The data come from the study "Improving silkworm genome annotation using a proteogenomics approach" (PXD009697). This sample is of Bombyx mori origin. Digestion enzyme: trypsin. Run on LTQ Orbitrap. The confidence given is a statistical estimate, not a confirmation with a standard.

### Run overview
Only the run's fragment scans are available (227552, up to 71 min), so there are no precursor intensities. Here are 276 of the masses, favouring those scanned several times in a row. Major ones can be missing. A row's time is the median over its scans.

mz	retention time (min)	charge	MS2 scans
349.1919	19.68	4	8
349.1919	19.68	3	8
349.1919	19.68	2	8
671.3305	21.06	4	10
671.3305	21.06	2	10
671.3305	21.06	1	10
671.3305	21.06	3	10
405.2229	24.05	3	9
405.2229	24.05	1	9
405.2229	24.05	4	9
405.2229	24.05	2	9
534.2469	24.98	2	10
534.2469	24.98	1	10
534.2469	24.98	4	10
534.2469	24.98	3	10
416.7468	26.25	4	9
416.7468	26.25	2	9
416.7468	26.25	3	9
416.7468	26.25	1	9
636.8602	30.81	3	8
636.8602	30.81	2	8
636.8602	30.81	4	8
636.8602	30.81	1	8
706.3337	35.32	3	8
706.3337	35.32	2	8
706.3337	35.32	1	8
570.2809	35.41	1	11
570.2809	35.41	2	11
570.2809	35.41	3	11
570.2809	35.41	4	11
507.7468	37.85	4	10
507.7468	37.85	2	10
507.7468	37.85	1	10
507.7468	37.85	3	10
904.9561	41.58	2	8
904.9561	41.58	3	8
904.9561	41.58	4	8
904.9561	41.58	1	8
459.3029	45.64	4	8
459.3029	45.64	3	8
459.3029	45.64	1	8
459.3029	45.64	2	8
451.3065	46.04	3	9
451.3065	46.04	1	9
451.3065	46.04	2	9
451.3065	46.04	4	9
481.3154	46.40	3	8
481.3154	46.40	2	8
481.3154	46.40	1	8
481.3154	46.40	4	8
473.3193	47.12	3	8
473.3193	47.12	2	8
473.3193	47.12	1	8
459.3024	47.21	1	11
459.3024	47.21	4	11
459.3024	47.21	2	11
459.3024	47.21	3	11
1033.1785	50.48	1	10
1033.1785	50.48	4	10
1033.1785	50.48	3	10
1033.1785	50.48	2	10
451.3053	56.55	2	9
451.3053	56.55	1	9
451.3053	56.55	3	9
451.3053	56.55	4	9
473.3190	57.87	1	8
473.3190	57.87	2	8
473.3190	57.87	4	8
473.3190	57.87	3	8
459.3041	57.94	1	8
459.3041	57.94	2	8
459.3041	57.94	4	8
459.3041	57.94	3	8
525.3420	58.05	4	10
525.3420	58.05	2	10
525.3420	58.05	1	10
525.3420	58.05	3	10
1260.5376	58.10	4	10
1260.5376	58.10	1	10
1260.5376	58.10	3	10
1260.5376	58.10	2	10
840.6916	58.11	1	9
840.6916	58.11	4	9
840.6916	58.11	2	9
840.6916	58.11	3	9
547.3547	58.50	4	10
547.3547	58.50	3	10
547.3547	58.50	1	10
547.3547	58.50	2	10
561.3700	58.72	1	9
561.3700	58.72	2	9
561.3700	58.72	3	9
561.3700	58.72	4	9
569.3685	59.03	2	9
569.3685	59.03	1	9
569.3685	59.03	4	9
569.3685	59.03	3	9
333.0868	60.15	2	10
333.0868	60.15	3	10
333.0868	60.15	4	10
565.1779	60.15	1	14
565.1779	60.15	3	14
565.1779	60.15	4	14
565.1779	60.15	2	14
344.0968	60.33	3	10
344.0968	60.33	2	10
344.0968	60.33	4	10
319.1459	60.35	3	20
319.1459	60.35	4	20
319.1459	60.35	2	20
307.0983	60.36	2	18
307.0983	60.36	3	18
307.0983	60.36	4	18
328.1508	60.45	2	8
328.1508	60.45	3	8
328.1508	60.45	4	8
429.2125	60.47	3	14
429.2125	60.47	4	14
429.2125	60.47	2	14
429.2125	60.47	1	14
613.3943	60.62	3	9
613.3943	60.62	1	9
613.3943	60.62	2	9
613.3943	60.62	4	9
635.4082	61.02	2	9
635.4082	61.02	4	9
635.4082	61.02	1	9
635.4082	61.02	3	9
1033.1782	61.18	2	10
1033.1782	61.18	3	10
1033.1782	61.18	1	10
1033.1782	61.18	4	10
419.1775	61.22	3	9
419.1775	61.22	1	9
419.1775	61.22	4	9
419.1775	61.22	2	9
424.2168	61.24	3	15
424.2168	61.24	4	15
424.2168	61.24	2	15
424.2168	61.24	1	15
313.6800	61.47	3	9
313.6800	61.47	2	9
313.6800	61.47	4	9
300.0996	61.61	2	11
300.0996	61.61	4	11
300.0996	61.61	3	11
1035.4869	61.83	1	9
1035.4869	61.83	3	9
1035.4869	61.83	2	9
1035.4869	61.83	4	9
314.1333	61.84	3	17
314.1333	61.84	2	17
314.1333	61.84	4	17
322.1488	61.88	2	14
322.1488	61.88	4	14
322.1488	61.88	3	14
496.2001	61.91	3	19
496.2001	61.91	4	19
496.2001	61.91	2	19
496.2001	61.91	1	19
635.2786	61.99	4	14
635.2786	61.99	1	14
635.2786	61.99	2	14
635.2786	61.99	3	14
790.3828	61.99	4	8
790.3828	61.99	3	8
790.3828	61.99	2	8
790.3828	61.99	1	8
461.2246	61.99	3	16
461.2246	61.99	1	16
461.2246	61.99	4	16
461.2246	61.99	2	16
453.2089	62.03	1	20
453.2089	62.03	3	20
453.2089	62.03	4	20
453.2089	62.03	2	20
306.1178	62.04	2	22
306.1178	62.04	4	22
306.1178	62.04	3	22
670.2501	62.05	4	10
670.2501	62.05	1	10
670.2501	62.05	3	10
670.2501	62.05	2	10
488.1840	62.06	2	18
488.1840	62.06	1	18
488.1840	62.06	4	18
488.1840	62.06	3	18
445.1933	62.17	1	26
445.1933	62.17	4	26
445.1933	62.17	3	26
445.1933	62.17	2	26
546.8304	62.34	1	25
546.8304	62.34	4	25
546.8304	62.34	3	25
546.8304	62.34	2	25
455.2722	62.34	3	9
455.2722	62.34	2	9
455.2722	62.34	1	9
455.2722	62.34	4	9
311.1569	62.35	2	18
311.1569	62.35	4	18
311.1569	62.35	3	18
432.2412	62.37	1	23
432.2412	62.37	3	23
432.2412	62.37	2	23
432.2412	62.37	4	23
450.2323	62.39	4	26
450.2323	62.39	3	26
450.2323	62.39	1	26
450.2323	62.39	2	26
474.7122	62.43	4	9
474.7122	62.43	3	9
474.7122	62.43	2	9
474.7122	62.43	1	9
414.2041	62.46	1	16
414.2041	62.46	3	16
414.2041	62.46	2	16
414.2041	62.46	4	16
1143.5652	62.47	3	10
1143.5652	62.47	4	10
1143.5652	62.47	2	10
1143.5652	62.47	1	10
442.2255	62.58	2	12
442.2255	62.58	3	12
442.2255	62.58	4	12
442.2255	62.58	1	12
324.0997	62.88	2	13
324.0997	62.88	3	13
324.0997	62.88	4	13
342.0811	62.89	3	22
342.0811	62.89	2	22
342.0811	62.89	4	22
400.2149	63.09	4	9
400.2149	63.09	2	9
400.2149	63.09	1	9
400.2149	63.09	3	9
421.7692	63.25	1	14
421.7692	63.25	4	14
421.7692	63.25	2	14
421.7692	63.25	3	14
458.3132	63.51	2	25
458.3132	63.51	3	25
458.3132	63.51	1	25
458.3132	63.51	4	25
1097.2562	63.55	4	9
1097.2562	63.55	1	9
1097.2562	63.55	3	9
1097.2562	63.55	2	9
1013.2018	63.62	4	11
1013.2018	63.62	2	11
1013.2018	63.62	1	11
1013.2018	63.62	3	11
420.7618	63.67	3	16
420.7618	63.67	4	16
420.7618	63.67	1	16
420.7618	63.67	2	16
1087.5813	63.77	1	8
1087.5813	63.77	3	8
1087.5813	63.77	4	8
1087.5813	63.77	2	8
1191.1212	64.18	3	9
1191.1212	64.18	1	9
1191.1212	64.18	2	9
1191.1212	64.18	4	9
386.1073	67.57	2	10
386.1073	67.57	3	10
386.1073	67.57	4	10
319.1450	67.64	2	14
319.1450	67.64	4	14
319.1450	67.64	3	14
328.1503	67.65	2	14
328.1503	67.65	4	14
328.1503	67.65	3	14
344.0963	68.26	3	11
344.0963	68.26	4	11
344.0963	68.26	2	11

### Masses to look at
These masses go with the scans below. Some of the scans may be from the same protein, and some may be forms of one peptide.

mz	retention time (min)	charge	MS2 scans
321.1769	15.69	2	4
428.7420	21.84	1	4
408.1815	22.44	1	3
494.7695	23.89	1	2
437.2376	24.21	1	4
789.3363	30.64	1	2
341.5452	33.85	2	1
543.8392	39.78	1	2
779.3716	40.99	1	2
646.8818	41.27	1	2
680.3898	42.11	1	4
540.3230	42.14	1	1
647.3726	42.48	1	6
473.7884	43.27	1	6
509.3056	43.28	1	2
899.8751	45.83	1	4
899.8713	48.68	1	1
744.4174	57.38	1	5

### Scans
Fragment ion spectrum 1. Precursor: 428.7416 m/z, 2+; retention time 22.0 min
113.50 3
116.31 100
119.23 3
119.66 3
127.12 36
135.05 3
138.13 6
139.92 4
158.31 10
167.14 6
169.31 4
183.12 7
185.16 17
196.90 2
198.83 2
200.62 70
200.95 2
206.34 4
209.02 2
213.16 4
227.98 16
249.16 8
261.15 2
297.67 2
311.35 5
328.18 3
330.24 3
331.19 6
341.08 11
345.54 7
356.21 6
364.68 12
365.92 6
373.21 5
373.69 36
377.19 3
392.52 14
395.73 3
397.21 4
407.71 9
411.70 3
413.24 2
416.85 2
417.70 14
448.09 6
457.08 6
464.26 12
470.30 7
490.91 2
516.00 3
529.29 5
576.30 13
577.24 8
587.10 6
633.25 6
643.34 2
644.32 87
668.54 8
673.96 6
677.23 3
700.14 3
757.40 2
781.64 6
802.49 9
Annotation: y3 +PEK at 373.21, y5 +GV at 529.29, y6 +N[+0.9840] at 644.32, y7 +I at 757.40, b2 +VI at 213.16, b3 +N[+0.9840] at 328.18, a2 at 185.16
Match: VIN[+0.9840]GVPEK (90%)

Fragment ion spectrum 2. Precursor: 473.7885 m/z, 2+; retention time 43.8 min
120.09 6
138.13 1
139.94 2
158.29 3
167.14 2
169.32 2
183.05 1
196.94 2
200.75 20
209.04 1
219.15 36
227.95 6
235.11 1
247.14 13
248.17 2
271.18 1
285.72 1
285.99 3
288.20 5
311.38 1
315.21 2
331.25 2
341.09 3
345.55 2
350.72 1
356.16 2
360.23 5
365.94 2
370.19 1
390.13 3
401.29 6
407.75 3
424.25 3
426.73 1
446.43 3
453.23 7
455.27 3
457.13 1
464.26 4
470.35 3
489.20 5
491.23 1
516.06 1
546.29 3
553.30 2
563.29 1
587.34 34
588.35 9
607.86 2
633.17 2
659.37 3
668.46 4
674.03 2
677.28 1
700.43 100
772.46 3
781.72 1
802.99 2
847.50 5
Annotation: y2 +LR at 288.20, y3 +L at 401.29, y6 +LDA at 700.43, y6^2+ at 350.72, y7 +F at 847.50, y7^2+ at 424.25, b2 +VF at 247.14, b3 +L at 360.23, b5 +DA at 546.29, b6 +L at 659.37, b7 +L at 772.46, y2-NH3 at 271.18, a2 at 219.15
Match: VFLDALLR (98%)

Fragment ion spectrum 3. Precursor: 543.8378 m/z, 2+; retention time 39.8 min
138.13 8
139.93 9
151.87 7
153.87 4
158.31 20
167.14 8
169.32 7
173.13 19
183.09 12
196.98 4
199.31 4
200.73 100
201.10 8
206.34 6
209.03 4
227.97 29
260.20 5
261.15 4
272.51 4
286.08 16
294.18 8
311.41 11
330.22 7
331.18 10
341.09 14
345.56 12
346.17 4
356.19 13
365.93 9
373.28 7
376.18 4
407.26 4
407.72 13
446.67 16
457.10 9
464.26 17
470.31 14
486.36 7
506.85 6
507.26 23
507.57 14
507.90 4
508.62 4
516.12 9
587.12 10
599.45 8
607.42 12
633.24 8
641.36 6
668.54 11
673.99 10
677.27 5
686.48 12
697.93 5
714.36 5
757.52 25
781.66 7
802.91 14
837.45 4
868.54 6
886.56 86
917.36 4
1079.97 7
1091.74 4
Annotation: y2 +LK at 260.20, y3 +I at 373.28, y4 +L at 486.36, y5 +I at 599.45, y6 +S at 686.48, y7 +A at 757.52, y8 +E at 886.56, y8-H2O at 868.54, a2 at 173.13
Match: SIEASILILK (99%)

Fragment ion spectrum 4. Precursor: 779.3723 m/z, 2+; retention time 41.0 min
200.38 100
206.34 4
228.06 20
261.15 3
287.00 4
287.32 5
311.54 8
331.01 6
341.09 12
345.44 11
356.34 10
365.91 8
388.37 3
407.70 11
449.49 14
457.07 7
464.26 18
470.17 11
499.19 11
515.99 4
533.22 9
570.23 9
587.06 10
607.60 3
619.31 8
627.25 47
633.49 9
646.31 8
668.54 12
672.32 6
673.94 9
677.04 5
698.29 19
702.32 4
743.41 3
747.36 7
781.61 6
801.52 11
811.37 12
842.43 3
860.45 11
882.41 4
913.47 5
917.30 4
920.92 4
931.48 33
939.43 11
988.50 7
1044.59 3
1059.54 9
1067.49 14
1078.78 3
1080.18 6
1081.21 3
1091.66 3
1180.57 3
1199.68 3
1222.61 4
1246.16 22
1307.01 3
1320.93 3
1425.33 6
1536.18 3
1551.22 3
Annotation: y3 +YC[+58.0055]R at 499.19, y4 +A at 570.23, y5 +G at 627.25, y6 +A at 698.29, y7 +L at 811.37, y8 +A at 882.41, y9 +G at 939.43, y11 +GA at 1067.49, y12 +L at 1180.57, y13^2+ +Y at 672.32, b6 at 619.31, b8 +GA at 747.36, b9 +L at 860.45, b10 +A at 931.48, b11 +G at 988.50, b12 +A at 1059.54, b13 +Y at 1222.61, b9-H2O at 842.43, b10-H2O at 913.47
Match: DVYLGAGALAGAYC[+58.0055]R (90%)

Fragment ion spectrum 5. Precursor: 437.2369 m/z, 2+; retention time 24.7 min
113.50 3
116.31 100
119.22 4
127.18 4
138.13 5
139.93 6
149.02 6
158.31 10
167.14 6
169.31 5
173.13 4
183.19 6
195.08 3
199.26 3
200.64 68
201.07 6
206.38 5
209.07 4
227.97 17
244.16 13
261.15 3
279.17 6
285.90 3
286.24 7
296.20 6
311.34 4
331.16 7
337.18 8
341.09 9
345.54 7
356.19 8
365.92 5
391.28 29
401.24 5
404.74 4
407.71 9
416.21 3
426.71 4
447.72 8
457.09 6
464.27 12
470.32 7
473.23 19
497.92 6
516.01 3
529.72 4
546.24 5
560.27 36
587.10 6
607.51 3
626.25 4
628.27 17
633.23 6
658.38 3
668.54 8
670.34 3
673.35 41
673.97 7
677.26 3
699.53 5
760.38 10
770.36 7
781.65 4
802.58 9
Annotation: y4 at 416.21, y5 +G at 473.23, y6 +S at 560.27, y7 +I at 673.35, y7^2+ at 337.18, y8 +S at 760.38, b4 at 401.24, b7 +GPD at 670.34, b3-H2O at 296.20, a2 at 173.13
Match: LSISGPDGK (99%)

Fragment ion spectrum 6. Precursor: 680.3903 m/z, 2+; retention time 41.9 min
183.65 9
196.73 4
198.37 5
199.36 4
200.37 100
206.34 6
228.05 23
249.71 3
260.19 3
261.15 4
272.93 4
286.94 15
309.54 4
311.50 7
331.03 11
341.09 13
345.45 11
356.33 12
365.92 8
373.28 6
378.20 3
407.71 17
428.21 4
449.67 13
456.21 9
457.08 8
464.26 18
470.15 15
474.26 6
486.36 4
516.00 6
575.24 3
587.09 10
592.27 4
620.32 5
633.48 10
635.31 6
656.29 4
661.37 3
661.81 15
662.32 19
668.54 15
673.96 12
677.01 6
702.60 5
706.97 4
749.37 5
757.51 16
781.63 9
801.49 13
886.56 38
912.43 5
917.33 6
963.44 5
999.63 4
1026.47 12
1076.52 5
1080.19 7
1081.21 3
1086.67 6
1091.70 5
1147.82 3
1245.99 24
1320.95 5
Compared with scan 3, the neutral mass is about 273.11 Da heavier. The peaks in common include scan 3's y2, y3, y4, y7 and y8.
Annotation: y2 +LK at 260.19, y3 +I at 373.28, y4 +L at 486.36, y7 +ASI at 757.51, y8 +E at 886.56, y9 +I at 999.63, y10 +S at 1086.67, b5-H2O at 456.21, b7-H2O at 656.29
Match: TGDSIEASILILK (90%)

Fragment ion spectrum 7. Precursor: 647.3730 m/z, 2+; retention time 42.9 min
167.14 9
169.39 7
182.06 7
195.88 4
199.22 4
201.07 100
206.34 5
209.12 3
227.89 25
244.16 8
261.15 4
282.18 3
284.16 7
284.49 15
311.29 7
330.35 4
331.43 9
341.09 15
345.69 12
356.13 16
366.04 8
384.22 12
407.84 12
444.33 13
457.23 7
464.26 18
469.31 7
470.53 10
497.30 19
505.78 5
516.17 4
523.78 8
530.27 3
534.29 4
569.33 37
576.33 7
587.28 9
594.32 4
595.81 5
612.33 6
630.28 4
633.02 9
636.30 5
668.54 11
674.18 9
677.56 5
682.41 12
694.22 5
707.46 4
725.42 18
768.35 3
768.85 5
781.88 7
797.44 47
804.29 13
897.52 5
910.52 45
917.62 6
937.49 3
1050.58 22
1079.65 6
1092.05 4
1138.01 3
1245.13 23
Annotation: y2 +PK at 244.16, y5 +PN[+0.9840]L at 569.33, y6 +L at 682.41, y7 +D at 797.44, y8 +L at 910.52, y11^2+ +AGL at 576.33, b5 at 384.22, b6 +L at 497.30, b7 +D at 612.33, b8 +L at 725.42, b10 +PN[+0.9840] at 937.49, b11 +L at 1050.58, b7-H2O at 594.32, a6 at 469.31
Match: AAAGLLDLPN[+0.9840]LPK (95%)

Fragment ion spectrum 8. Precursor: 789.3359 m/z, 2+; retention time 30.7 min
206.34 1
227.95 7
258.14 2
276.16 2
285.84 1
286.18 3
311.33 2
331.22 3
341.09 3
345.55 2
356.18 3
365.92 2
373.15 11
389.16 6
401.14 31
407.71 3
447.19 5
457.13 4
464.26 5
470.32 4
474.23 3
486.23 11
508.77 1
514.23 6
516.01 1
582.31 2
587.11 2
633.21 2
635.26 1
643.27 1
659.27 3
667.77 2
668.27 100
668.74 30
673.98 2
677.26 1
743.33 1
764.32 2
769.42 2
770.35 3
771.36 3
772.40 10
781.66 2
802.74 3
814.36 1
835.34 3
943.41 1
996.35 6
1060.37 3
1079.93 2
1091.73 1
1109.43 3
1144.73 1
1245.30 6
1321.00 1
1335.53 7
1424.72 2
Annotation: y2 +TR at 276.16, y5 +EDD at 635.26, y7 +AE at 835.34, y8 +C[+58.0055] at 996.35, y9 +I at 1109.43, y11 +PQ[+0.9840] at 1335.53, y11^2+ at 668.27, b5 at 582.31, b6 +C[+58.0055] at 743.33, b7 +A at 814.36, b8 +E at 943.41, y11-H2O^2+ at 659.27
Match: IQ[+0.9840]PQ[+0.9840]IC[+58.0055]AEEDDTR (80%)

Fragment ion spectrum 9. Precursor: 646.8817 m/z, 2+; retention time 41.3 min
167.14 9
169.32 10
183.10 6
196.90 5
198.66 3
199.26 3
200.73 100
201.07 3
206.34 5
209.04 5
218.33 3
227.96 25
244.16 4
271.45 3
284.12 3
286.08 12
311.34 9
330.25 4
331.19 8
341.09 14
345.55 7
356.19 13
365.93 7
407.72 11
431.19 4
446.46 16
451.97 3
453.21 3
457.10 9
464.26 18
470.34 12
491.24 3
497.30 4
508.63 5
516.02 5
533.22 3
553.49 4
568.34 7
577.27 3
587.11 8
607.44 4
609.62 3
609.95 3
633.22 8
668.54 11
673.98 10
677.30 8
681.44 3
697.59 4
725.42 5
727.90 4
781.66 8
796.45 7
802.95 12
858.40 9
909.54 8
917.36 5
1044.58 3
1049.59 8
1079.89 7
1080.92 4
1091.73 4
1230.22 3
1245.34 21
Against scan 7, the neutral mass is about 0.98 Da lighter. The peaks in common include that scan's b6, b8 and y2. Shifted by that mass: that scan's b11 to 1049.59, y5 to 568.34, y6 to 681.44, y7 to 796.45, y8 to 909.54.
Annotation: y2 +PK at 244.16, y5 +PNL at 568.34, y6 +L at 681.44, y7 +D at 796.45, y8 +L at 909.54, b6 at 497.30, b8 +DL at 725.42, b11 +PNL at 1049.59
Match: AAAGLLDLPNLPK (90%)

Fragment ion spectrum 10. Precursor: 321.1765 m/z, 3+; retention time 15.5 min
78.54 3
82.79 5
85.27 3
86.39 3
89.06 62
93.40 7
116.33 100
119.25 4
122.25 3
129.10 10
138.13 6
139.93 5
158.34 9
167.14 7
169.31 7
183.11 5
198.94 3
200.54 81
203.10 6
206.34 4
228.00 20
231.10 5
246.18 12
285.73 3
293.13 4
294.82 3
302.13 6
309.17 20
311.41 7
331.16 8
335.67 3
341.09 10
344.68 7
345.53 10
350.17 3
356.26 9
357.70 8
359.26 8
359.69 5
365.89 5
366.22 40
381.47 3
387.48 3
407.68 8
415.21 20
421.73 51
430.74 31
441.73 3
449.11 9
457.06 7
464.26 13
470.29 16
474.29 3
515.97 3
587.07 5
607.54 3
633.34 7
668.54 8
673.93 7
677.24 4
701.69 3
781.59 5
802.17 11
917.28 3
Annotation: y2 +VK at 246.18, y3 +L at 359.26, y4 +D at 474.29, y6^2+ +KE at 366.22, y7^2+ +E at 430.74, b2 +TE at 231.10, b5^2+ +KED at 302.13, y1-H2O at 129.10, y6-NH3^2+ at 357.70, y7-H2O^2+ at 421.73, b5-H2O^2+ at 293.13, a2 at 203.10
Match: TEKEDLVK (95%)

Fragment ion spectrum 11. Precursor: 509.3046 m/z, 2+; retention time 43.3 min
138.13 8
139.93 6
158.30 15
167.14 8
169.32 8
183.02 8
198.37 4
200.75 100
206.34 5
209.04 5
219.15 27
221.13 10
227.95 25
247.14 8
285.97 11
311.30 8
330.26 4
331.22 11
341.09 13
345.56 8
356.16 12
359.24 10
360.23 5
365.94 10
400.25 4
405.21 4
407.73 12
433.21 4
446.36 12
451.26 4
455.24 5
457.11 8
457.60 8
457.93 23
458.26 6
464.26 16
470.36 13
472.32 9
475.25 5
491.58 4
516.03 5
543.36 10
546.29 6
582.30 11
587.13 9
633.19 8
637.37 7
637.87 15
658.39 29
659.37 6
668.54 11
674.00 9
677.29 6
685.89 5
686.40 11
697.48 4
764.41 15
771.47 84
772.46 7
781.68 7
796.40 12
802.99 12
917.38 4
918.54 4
Compared with scan 2, the neutral mass is about 71.03 Da heavier. Shared peaks include scan 2's b2, b3, b5, b6 and b7. Shifted by that mass: that scan's y2 to 359.24 (y3 here), y3 to 472.32 (y4 here), y6 to 771.47 (y7 here), y7 to 918.54 (y8 here).
Annotation: y3 +LRA at 359.24, y4 +L at 472.32, y5 +A at 543.36, y6 +D at 658.39, y7 +L at 771.47, y8 +F at 918.54, b2 +VF at 247.14, b3 +L at 360.23, b4 +D at 475.25, b5 +A at 546.29, b6 +L at 659.37, b7 +L at 772.46, y8-NH3^2+ at 451.26, a2 at 219.15
Match: VFLDALLRA (99%)

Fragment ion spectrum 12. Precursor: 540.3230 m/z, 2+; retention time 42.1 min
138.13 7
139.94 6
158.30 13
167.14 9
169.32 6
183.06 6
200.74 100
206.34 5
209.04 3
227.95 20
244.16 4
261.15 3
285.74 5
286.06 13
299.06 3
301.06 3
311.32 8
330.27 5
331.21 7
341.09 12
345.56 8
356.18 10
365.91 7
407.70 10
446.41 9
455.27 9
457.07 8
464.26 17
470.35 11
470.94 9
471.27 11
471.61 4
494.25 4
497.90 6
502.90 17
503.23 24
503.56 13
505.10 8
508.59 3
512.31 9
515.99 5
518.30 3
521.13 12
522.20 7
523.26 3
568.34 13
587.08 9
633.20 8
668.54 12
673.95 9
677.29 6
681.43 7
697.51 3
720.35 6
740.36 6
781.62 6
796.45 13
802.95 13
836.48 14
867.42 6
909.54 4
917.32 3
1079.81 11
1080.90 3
Against scan 9, the neutral mass is about 213.12 Da lighter. Shared peaks include that scan's y2, y5, y6, y7 and y8. Moved by the same mass: scan 9's b8 to 512.31 (b5 here), b11 to 836.48 (b8 here).
Annotation: y2 +PK at 244.16, y5 +PNL at 568.34, y6 +L at 681.43, y7 +D at 796.45, y8 +L at 909.54, y8^2+ at 455.27, b5 at 512.31, b8 +PNL at 836.48
Match: GLLDLPNLPK (65%)

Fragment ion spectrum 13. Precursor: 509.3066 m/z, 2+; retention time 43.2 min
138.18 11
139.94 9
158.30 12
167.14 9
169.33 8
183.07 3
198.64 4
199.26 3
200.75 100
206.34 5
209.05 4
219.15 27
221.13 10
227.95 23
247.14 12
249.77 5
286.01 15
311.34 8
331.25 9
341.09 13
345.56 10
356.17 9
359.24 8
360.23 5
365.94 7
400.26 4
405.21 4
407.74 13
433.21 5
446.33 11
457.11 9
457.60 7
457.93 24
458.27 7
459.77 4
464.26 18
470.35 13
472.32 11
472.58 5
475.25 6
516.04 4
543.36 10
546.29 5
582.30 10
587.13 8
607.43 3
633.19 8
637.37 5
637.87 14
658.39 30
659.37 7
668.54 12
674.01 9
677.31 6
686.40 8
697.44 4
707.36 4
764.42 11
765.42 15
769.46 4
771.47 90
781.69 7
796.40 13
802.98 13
Same precursor as scan 11 and at about the same time. The peaks in common include scan 11's b4, b5, b6, y3, y4, y5, y6 and y7.
Annotation: y3 +LRA at 359.24, y4 +L at 472.32, y5 +A at 543.36, y6 +D at 658.39, y7 +L at 771.47, y8^2+ +F at 459.77, b2 +VF at 247.14, b3 +L at 360.23, b4 +D at 475.25, b5 +A at 546.29, b6 +L at 659.37, a2 at 219.15
Match: VFLDALLRA (99%)

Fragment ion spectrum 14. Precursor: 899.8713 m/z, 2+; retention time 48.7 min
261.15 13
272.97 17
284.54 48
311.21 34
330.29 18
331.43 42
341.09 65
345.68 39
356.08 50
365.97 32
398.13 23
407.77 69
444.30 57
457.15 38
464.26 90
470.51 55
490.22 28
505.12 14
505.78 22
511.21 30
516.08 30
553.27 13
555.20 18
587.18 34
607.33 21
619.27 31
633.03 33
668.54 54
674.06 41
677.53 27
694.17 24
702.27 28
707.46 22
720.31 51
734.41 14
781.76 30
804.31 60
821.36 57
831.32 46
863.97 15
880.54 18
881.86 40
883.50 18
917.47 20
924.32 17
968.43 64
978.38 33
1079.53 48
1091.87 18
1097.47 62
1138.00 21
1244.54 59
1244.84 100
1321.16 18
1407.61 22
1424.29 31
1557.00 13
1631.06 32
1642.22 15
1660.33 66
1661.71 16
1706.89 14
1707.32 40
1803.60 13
Annotation: y4 at 490.22, y5 +E at 619.27, y6 +T at 720.31, y7 +T at 821.36, y8 +F at 968.43, y9 +E at 1097.47, y10 +F at 1244.54, y11 +Y at 1407.61, b4 at 555.20, b5 +F at 702.27, b6 +E at 831.32, b7 +F at 978.38
Match: DFQ[+0.9840]YFEFTTEEADR (95%)

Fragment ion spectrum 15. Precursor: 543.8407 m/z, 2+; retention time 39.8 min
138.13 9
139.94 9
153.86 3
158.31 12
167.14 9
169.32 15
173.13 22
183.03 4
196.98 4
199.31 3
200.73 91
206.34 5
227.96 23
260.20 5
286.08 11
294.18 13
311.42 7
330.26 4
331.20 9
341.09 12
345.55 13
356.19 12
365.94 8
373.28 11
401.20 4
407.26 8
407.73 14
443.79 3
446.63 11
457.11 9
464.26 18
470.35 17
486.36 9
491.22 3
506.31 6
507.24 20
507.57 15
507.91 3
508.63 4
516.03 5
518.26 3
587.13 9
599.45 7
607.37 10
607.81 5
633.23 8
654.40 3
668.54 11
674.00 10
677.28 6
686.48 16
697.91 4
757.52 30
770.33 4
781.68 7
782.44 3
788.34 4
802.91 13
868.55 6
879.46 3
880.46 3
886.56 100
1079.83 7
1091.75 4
Same precursor as scan 3 and at about the same time. Recurring here: that scan's y2, y3, y4, y5, y6, y7 and y8.
Annotation: y2 +LK at 260.20, y3 +I at 373.28, y4 +L at 486.36, y5 +I at 599.45, y6 +S at 686.48, y7 +A at 757.52, y8 +E at 886.56, y8^2+ at 443.79, b4 at 401.20, y8-H2O at 868.55, a2 at 173.13
Match: SIEASILILK (99%)

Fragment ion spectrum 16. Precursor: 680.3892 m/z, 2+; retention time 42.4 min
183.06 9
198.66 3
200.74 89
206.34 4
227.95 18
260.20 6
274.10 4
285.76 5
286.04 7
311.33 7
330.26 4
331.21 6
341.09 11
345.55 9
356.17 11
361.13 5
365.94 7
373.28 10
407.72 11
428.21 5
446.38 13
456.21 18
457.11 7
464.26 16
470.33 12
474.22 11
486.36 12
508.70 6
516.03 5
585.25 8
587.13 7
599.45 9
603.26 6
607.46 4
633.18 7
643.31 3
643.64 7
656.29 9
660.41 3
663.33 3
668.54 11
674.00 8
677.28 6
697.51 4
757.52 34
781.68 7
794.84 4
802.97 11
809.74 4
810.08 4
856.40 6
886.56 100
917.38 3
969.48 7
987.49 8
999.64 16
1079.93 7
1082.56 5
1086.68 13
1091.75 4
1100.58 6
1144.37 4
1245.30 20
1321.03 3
The same precursor as scan 6. Recurring here: scan 6's y2, y3, y4, y7, y8, y9 and y10.
Annotation: y2 +LK at 260.20, y3 +I at 373.28, y4 +L at 486.36, y5 +I at 599.45, y7 +AS at 757.52, y8 +E at 886.56, y9 +I at 999.64, y10 +S at 1086.68, b3 +TGD at 274.10, b4 +S at 361.13, b5 +I at 474.22, b6 +E at 603.26, b10 at 987.49, b11 +I at 1100.58, b5-H2O at 456.21, b6-H2O at 585.25, b7-H2O at 656.29, b9-H2O at 856.40, b10-H2O at 969.48, b11-H2O at 1082.56
Match: TGDSIEASILILK (99%)

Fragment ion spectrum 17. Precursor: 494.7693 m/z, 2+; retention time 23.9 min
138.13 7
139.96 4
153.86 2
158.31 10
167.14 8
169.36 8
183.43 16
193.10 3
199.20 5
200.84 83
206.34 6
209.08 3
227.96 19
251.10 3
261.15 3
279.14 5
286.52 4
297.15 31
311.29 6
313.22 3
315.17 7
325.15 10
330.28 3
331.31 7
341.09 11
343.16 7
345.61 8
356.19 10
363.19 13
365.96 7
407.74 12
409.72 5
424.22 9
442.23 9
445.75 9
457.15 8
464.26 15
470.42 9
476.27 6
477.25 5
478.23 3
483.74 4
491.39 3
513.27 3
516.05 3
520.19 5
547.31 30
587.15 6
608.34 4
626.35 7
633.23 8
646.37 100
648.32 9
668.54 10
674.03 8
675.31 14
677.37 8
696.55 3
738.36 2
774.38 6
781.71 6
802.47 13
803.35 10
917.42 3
Annotation: y3 +SQ[+0.9840]K at 363.19, y4 +I at 476.27, y5 +A at 547.31, y6 +V at 646.37, y8 +GV at 802.47, b4 at 343.16, b5 +V at 442.23, b6 +A at 513.27, b7 +I at 626.35, b4-H2O at 325.15, b5-H2O at 424.22, b7-H2O at 608.34, a4 at 315.17
Match: ADGVVAISQ[+0.9840]K (98%)

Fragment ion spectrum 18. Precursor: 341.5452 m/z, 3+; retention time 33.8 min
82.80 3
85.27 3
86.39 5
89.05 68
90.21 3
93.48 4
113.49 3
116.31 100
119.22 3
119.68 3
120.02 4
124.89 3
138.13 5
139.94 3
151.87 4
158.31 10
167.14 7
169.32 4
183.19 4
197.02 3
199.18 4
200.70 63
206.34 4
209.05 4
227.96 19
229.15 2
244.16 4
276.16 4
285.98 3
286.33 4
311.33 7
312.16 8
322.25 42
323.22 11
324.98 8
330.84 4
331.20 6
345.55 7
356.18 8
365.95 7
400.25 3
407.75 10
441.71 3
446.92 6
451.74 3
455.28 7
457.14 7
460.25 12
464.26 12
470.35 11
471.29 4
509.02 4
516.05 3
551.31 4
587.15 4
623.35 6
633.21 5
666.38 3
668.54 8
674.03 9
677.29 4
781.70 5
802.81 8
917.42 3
Annotation: y2 +PK at 244.16, y4 +NL at 471.29, b4 at 455.28, b6 +PN at 666.38, y5-NH3 at 551.31, y5-NH3^2+ at 276.16, a2 at 199.18
Match: LLDLPNLPK (25%)

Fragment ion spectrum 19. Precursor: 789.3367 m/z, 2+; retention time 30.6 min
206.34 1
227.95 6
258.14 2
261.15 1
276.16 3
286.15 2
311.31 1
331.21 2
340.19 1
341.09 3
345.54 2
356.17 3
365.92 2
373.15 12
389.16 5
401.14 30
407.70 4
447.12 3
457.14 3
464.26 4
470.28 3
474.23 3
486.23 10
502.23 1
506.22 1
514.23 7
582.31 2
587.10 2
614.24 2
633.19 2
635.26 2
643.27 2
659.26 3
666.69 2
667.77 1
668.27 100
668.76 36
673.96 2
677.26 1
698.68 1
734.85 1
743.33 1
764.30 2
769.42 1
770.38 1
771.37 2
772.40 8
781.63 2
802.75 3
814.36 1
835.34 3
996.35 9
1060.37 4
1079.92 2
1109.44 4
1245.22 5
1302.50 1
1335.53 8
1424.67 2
Annotation: y2 +TR at 276.16, y4 +DD at 506.22, y5 +E at 635.26, y6 +E at 764.30, y7 +A at 835.34, y8 +C[+58.0055] at 996.35, y9 +I at 1109.44, y11 +PQ[+0.9840] at 1335.53, y11^2+ at 668.27, b3 +IQ[+0.9840]P at 340.19, b5 +Q[+0.9840]I at 582.31, b6 +C[+58.0055] at 743.33, b7 +A at 814.36, b11 at 1302.50, y11-H2O^2+ at 659.26
Match: IQ[+0.9840]PQ[+0.9840]IC[+58.0055]AEEDDTR (90%)

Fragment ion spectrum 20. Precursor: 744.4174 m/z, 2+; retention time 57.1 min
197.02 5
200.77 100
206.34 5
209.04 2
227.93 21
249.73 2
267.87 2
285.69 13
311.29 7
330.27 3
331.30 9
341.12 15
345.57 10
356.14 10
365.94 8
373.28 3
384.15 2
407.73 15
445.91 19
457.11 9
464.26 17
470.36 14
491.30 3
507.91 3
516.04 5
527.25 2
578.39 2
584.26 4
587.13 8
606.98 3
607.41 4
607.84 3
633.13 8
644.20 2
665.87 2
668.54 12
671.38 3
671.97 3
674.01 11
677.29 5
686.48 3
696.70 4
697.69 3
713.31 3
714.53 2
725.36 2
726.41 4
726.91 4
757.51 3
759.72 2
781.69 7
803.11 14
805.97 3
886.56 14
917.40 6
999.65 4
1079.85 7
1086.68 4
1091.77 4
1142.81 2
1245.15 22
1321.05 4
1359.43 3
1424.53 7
Against scan 6, the neutral mass is about 128.05 Da heavier. Recurring here: scan 6's y3, y7, y8, y9 and y10.
Annotation: y3 +ILK at 373.28, y6 +SIL at 686.48, y7 +A at 757.51, y8 +E at 886.56, y9 +I at 999.65, y10 +S at 1086.68, y13-H2O^2+ at 671.38, b5-H2O at 384.15, b7-H2O at 584.26, b8-H2O at 713.31
Match: AGTGDSIEASILILK (90%)

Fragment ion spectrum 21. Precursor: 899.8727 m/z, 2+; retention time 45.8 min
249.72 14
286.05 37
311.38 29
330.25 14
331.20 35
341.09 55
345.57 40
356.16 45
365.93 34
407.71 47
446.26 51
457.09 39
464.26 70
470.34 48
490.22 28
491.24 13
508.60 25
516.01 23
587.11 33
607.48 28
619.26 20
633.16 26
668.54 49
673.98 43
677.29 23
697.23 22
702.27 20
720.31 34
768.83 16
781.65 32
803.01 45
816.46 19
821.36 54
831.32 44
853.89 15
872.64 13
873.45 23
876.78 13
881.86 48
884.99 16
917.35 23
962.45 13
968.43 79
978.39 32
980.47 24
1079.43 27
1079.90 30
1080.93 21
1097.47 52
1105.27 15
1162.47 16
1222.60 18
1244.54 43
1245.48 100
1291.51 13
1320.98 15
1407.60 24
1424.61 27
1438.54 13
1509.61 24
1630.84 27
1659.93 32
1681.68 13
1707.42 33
Same precursor as scan 14, but 3 min earlier. Shared peaks include that scan's y4, y5, y6, y7, y8, y9, y10 and y11.
Annotation: y4 at 490.22, y5 +E at 619.26, y6 +T at 720.31, y7 +T at 821.36, y8 +F at 968.43, y9 +E at 1097.47, y10 +F at 1244.54, y11 +Y at 1407.60, y12^2+ +Q[+0.9840] at 768.83, b5 at 702.27, b6 +E at 831.32, b7 +F at 978.39, b8 +T at 1079.43, b12 at 1509.61, b9-H2O at 1162.47, b10-H2O at 1291.51
Match: DFQ[+0.9840]YFEFTTEEADR (98%)

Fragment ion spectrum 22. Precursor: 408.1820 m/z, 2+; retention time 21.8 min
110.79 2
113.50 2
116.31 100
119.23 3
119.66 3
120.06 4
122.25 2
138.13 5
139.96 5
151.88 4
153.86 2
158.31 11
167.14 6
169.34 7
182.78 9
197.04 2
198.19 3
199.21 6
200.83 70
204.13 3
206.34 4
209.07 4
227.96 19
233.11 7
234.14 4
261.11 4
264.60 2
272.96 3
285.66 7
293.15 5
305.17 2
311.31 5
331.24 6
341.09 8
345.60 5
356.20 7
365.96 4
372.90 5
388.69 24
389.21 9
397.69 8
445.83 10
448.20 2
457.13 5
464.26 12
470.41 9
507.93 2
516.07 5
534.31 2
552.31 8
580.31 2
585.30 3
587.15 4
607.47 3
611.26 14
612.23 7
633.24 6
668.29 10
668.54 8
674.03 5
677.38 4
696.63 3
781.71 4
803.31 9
Annotation: y2 +GK at 204.13, y4 +Q[+0.9840]D at 448.20, y5 +Y at 611.26, y6 +G at 668.29, b5 at 612.23
Match: FGYQ[+0.9840]DGK (65%)

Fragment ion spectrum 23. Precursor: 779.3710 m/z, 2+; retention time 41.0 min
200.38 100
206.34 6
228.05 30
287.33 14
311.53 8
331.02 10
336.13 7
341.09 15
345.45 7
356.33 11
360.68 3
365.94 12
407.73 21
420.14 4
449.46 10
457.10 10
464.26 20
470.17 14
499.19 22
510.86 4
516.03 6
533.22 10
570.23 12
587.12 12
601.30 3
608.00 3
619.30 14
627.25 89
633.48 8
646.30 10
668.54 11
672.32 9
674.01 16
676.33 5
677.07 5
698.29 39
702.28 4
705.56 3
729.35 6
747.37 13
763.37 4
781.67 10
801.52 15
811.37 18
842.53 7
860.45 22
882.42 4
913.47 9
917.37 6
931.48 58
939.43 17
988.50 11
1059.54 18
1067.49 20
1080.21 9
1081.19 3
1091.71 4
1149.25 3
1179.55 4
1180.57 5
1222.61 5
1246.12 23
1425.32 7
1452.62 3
The same precursor as scan 4 and at about the same time. Shared peaks include scan 4's y5, y6, y7, y8, y9, y11, y12 and y13^2+.
Annotation: y2 +C[+58.0055]R at 336.13, y3 +Y at 499.19, y4 +A at 570.23, y5 +G at 627.25, y6 +A at 698.29, y7 +L at 811.37, y8 +A at 882.42, y9 +G at 939.43, y11 +GA at 1067.49, y12 +L at 1180.57, y13^2+ +Y at 672.32, b6 at 619.30, b7 +G at 676.33, b8 +A at 747.37, b9 +L at 860.45, b10 +A at 931.48, b11 +G at 988.50, b12 +A at 1059.54, b13 +Y at 1222.61, b6-H2O at 601.30, b8-H2O at 729.35, b10-H2O at 913.47
Match: DVYLGAGALAGAYC[+58.0055]R (90%)

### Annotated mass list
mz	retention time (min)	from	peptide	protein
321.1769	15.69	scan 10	TEKEDLVK	Apolipophorins (A0A8R2AHC4)
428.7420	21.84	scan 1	VIN[+0.9840]GVPEK	Apolipophorins (A0A8R2AHC4)
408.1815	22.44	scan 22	FGYQ[+0.9840]DGK (uncertain)	Apolipophorins (A0A8R2AHC4), if the peptide is right
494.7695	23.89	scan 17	ADGVVAISQ[+0.9840]K	Apolipophorins (A0A8R2AHC4)
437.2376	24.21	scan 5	LSISGPDGK	Apolipophorins (A0A8R2AHC4)
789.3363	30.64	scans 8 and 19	IQ[+0.9840]PQ[+0.9840]IC[+58.0055]AEEDDTR	Apolipophorins (A0A8R2AHC4)
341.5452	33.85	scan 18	LLDLPNLPK (only a guess)	Apolipophorins (A0A8R2AHC4), if the peptide is right
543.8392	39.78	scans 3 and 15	SIEASILILK	Apolipophorins (A0A8R2AHC4)
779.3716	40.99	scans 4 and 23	DVYLGAGALAGAYC[+58.0055]R	Apolipophorins (A0A8R2AHC4)
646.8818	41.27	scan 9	AAAGLLDLPNLPK	Apolipophorins (A0A8R2AHC4)
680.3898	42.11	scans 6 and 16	TGDSIEASILILK	Apolipophorins (A0A8R2AHC4)
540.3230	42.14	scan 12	GLLDLPNLPK (uncertain)	Apolipophorins (A0A8R2AHC4), if the peptide is right
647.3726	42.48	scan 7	AAAGLLDLPN[+0.9840]LPK	Apolipophorins (A0A8R2AHC4)
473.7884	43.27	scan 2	VFLDALLR	Apolipophorins (A0A8R2AHC4)
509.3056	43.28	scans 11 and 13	VFLDALLRA	Apolipophorins (A0A8R2AHC4)
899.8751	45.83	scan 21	DFQ[+0.9840]YFEFTTEEADR	a variant or close relative of Apolipophorins (A0A8R2AHC4)
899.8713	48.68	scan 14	DFQ[+0.9840]YFEFTTEEADR	a variant or close relative of Apolipophorins (A0A8R2AHC4)
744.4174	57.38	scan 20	AGTGDSIEASILILK	Apolipophorins (A0A8R2AHC4)

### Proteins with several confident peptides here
- Scans 1, 2, 3, 4, 5, 6, 7, 9, 10, 11, 13, 14, 15, 16, 17, 19, 20, 21 and 23: 13 peptides of Apolipophorins (A0A8R2AHC4) or of its close relatives. Scans 8, 12, 18 and 22 may belong here too.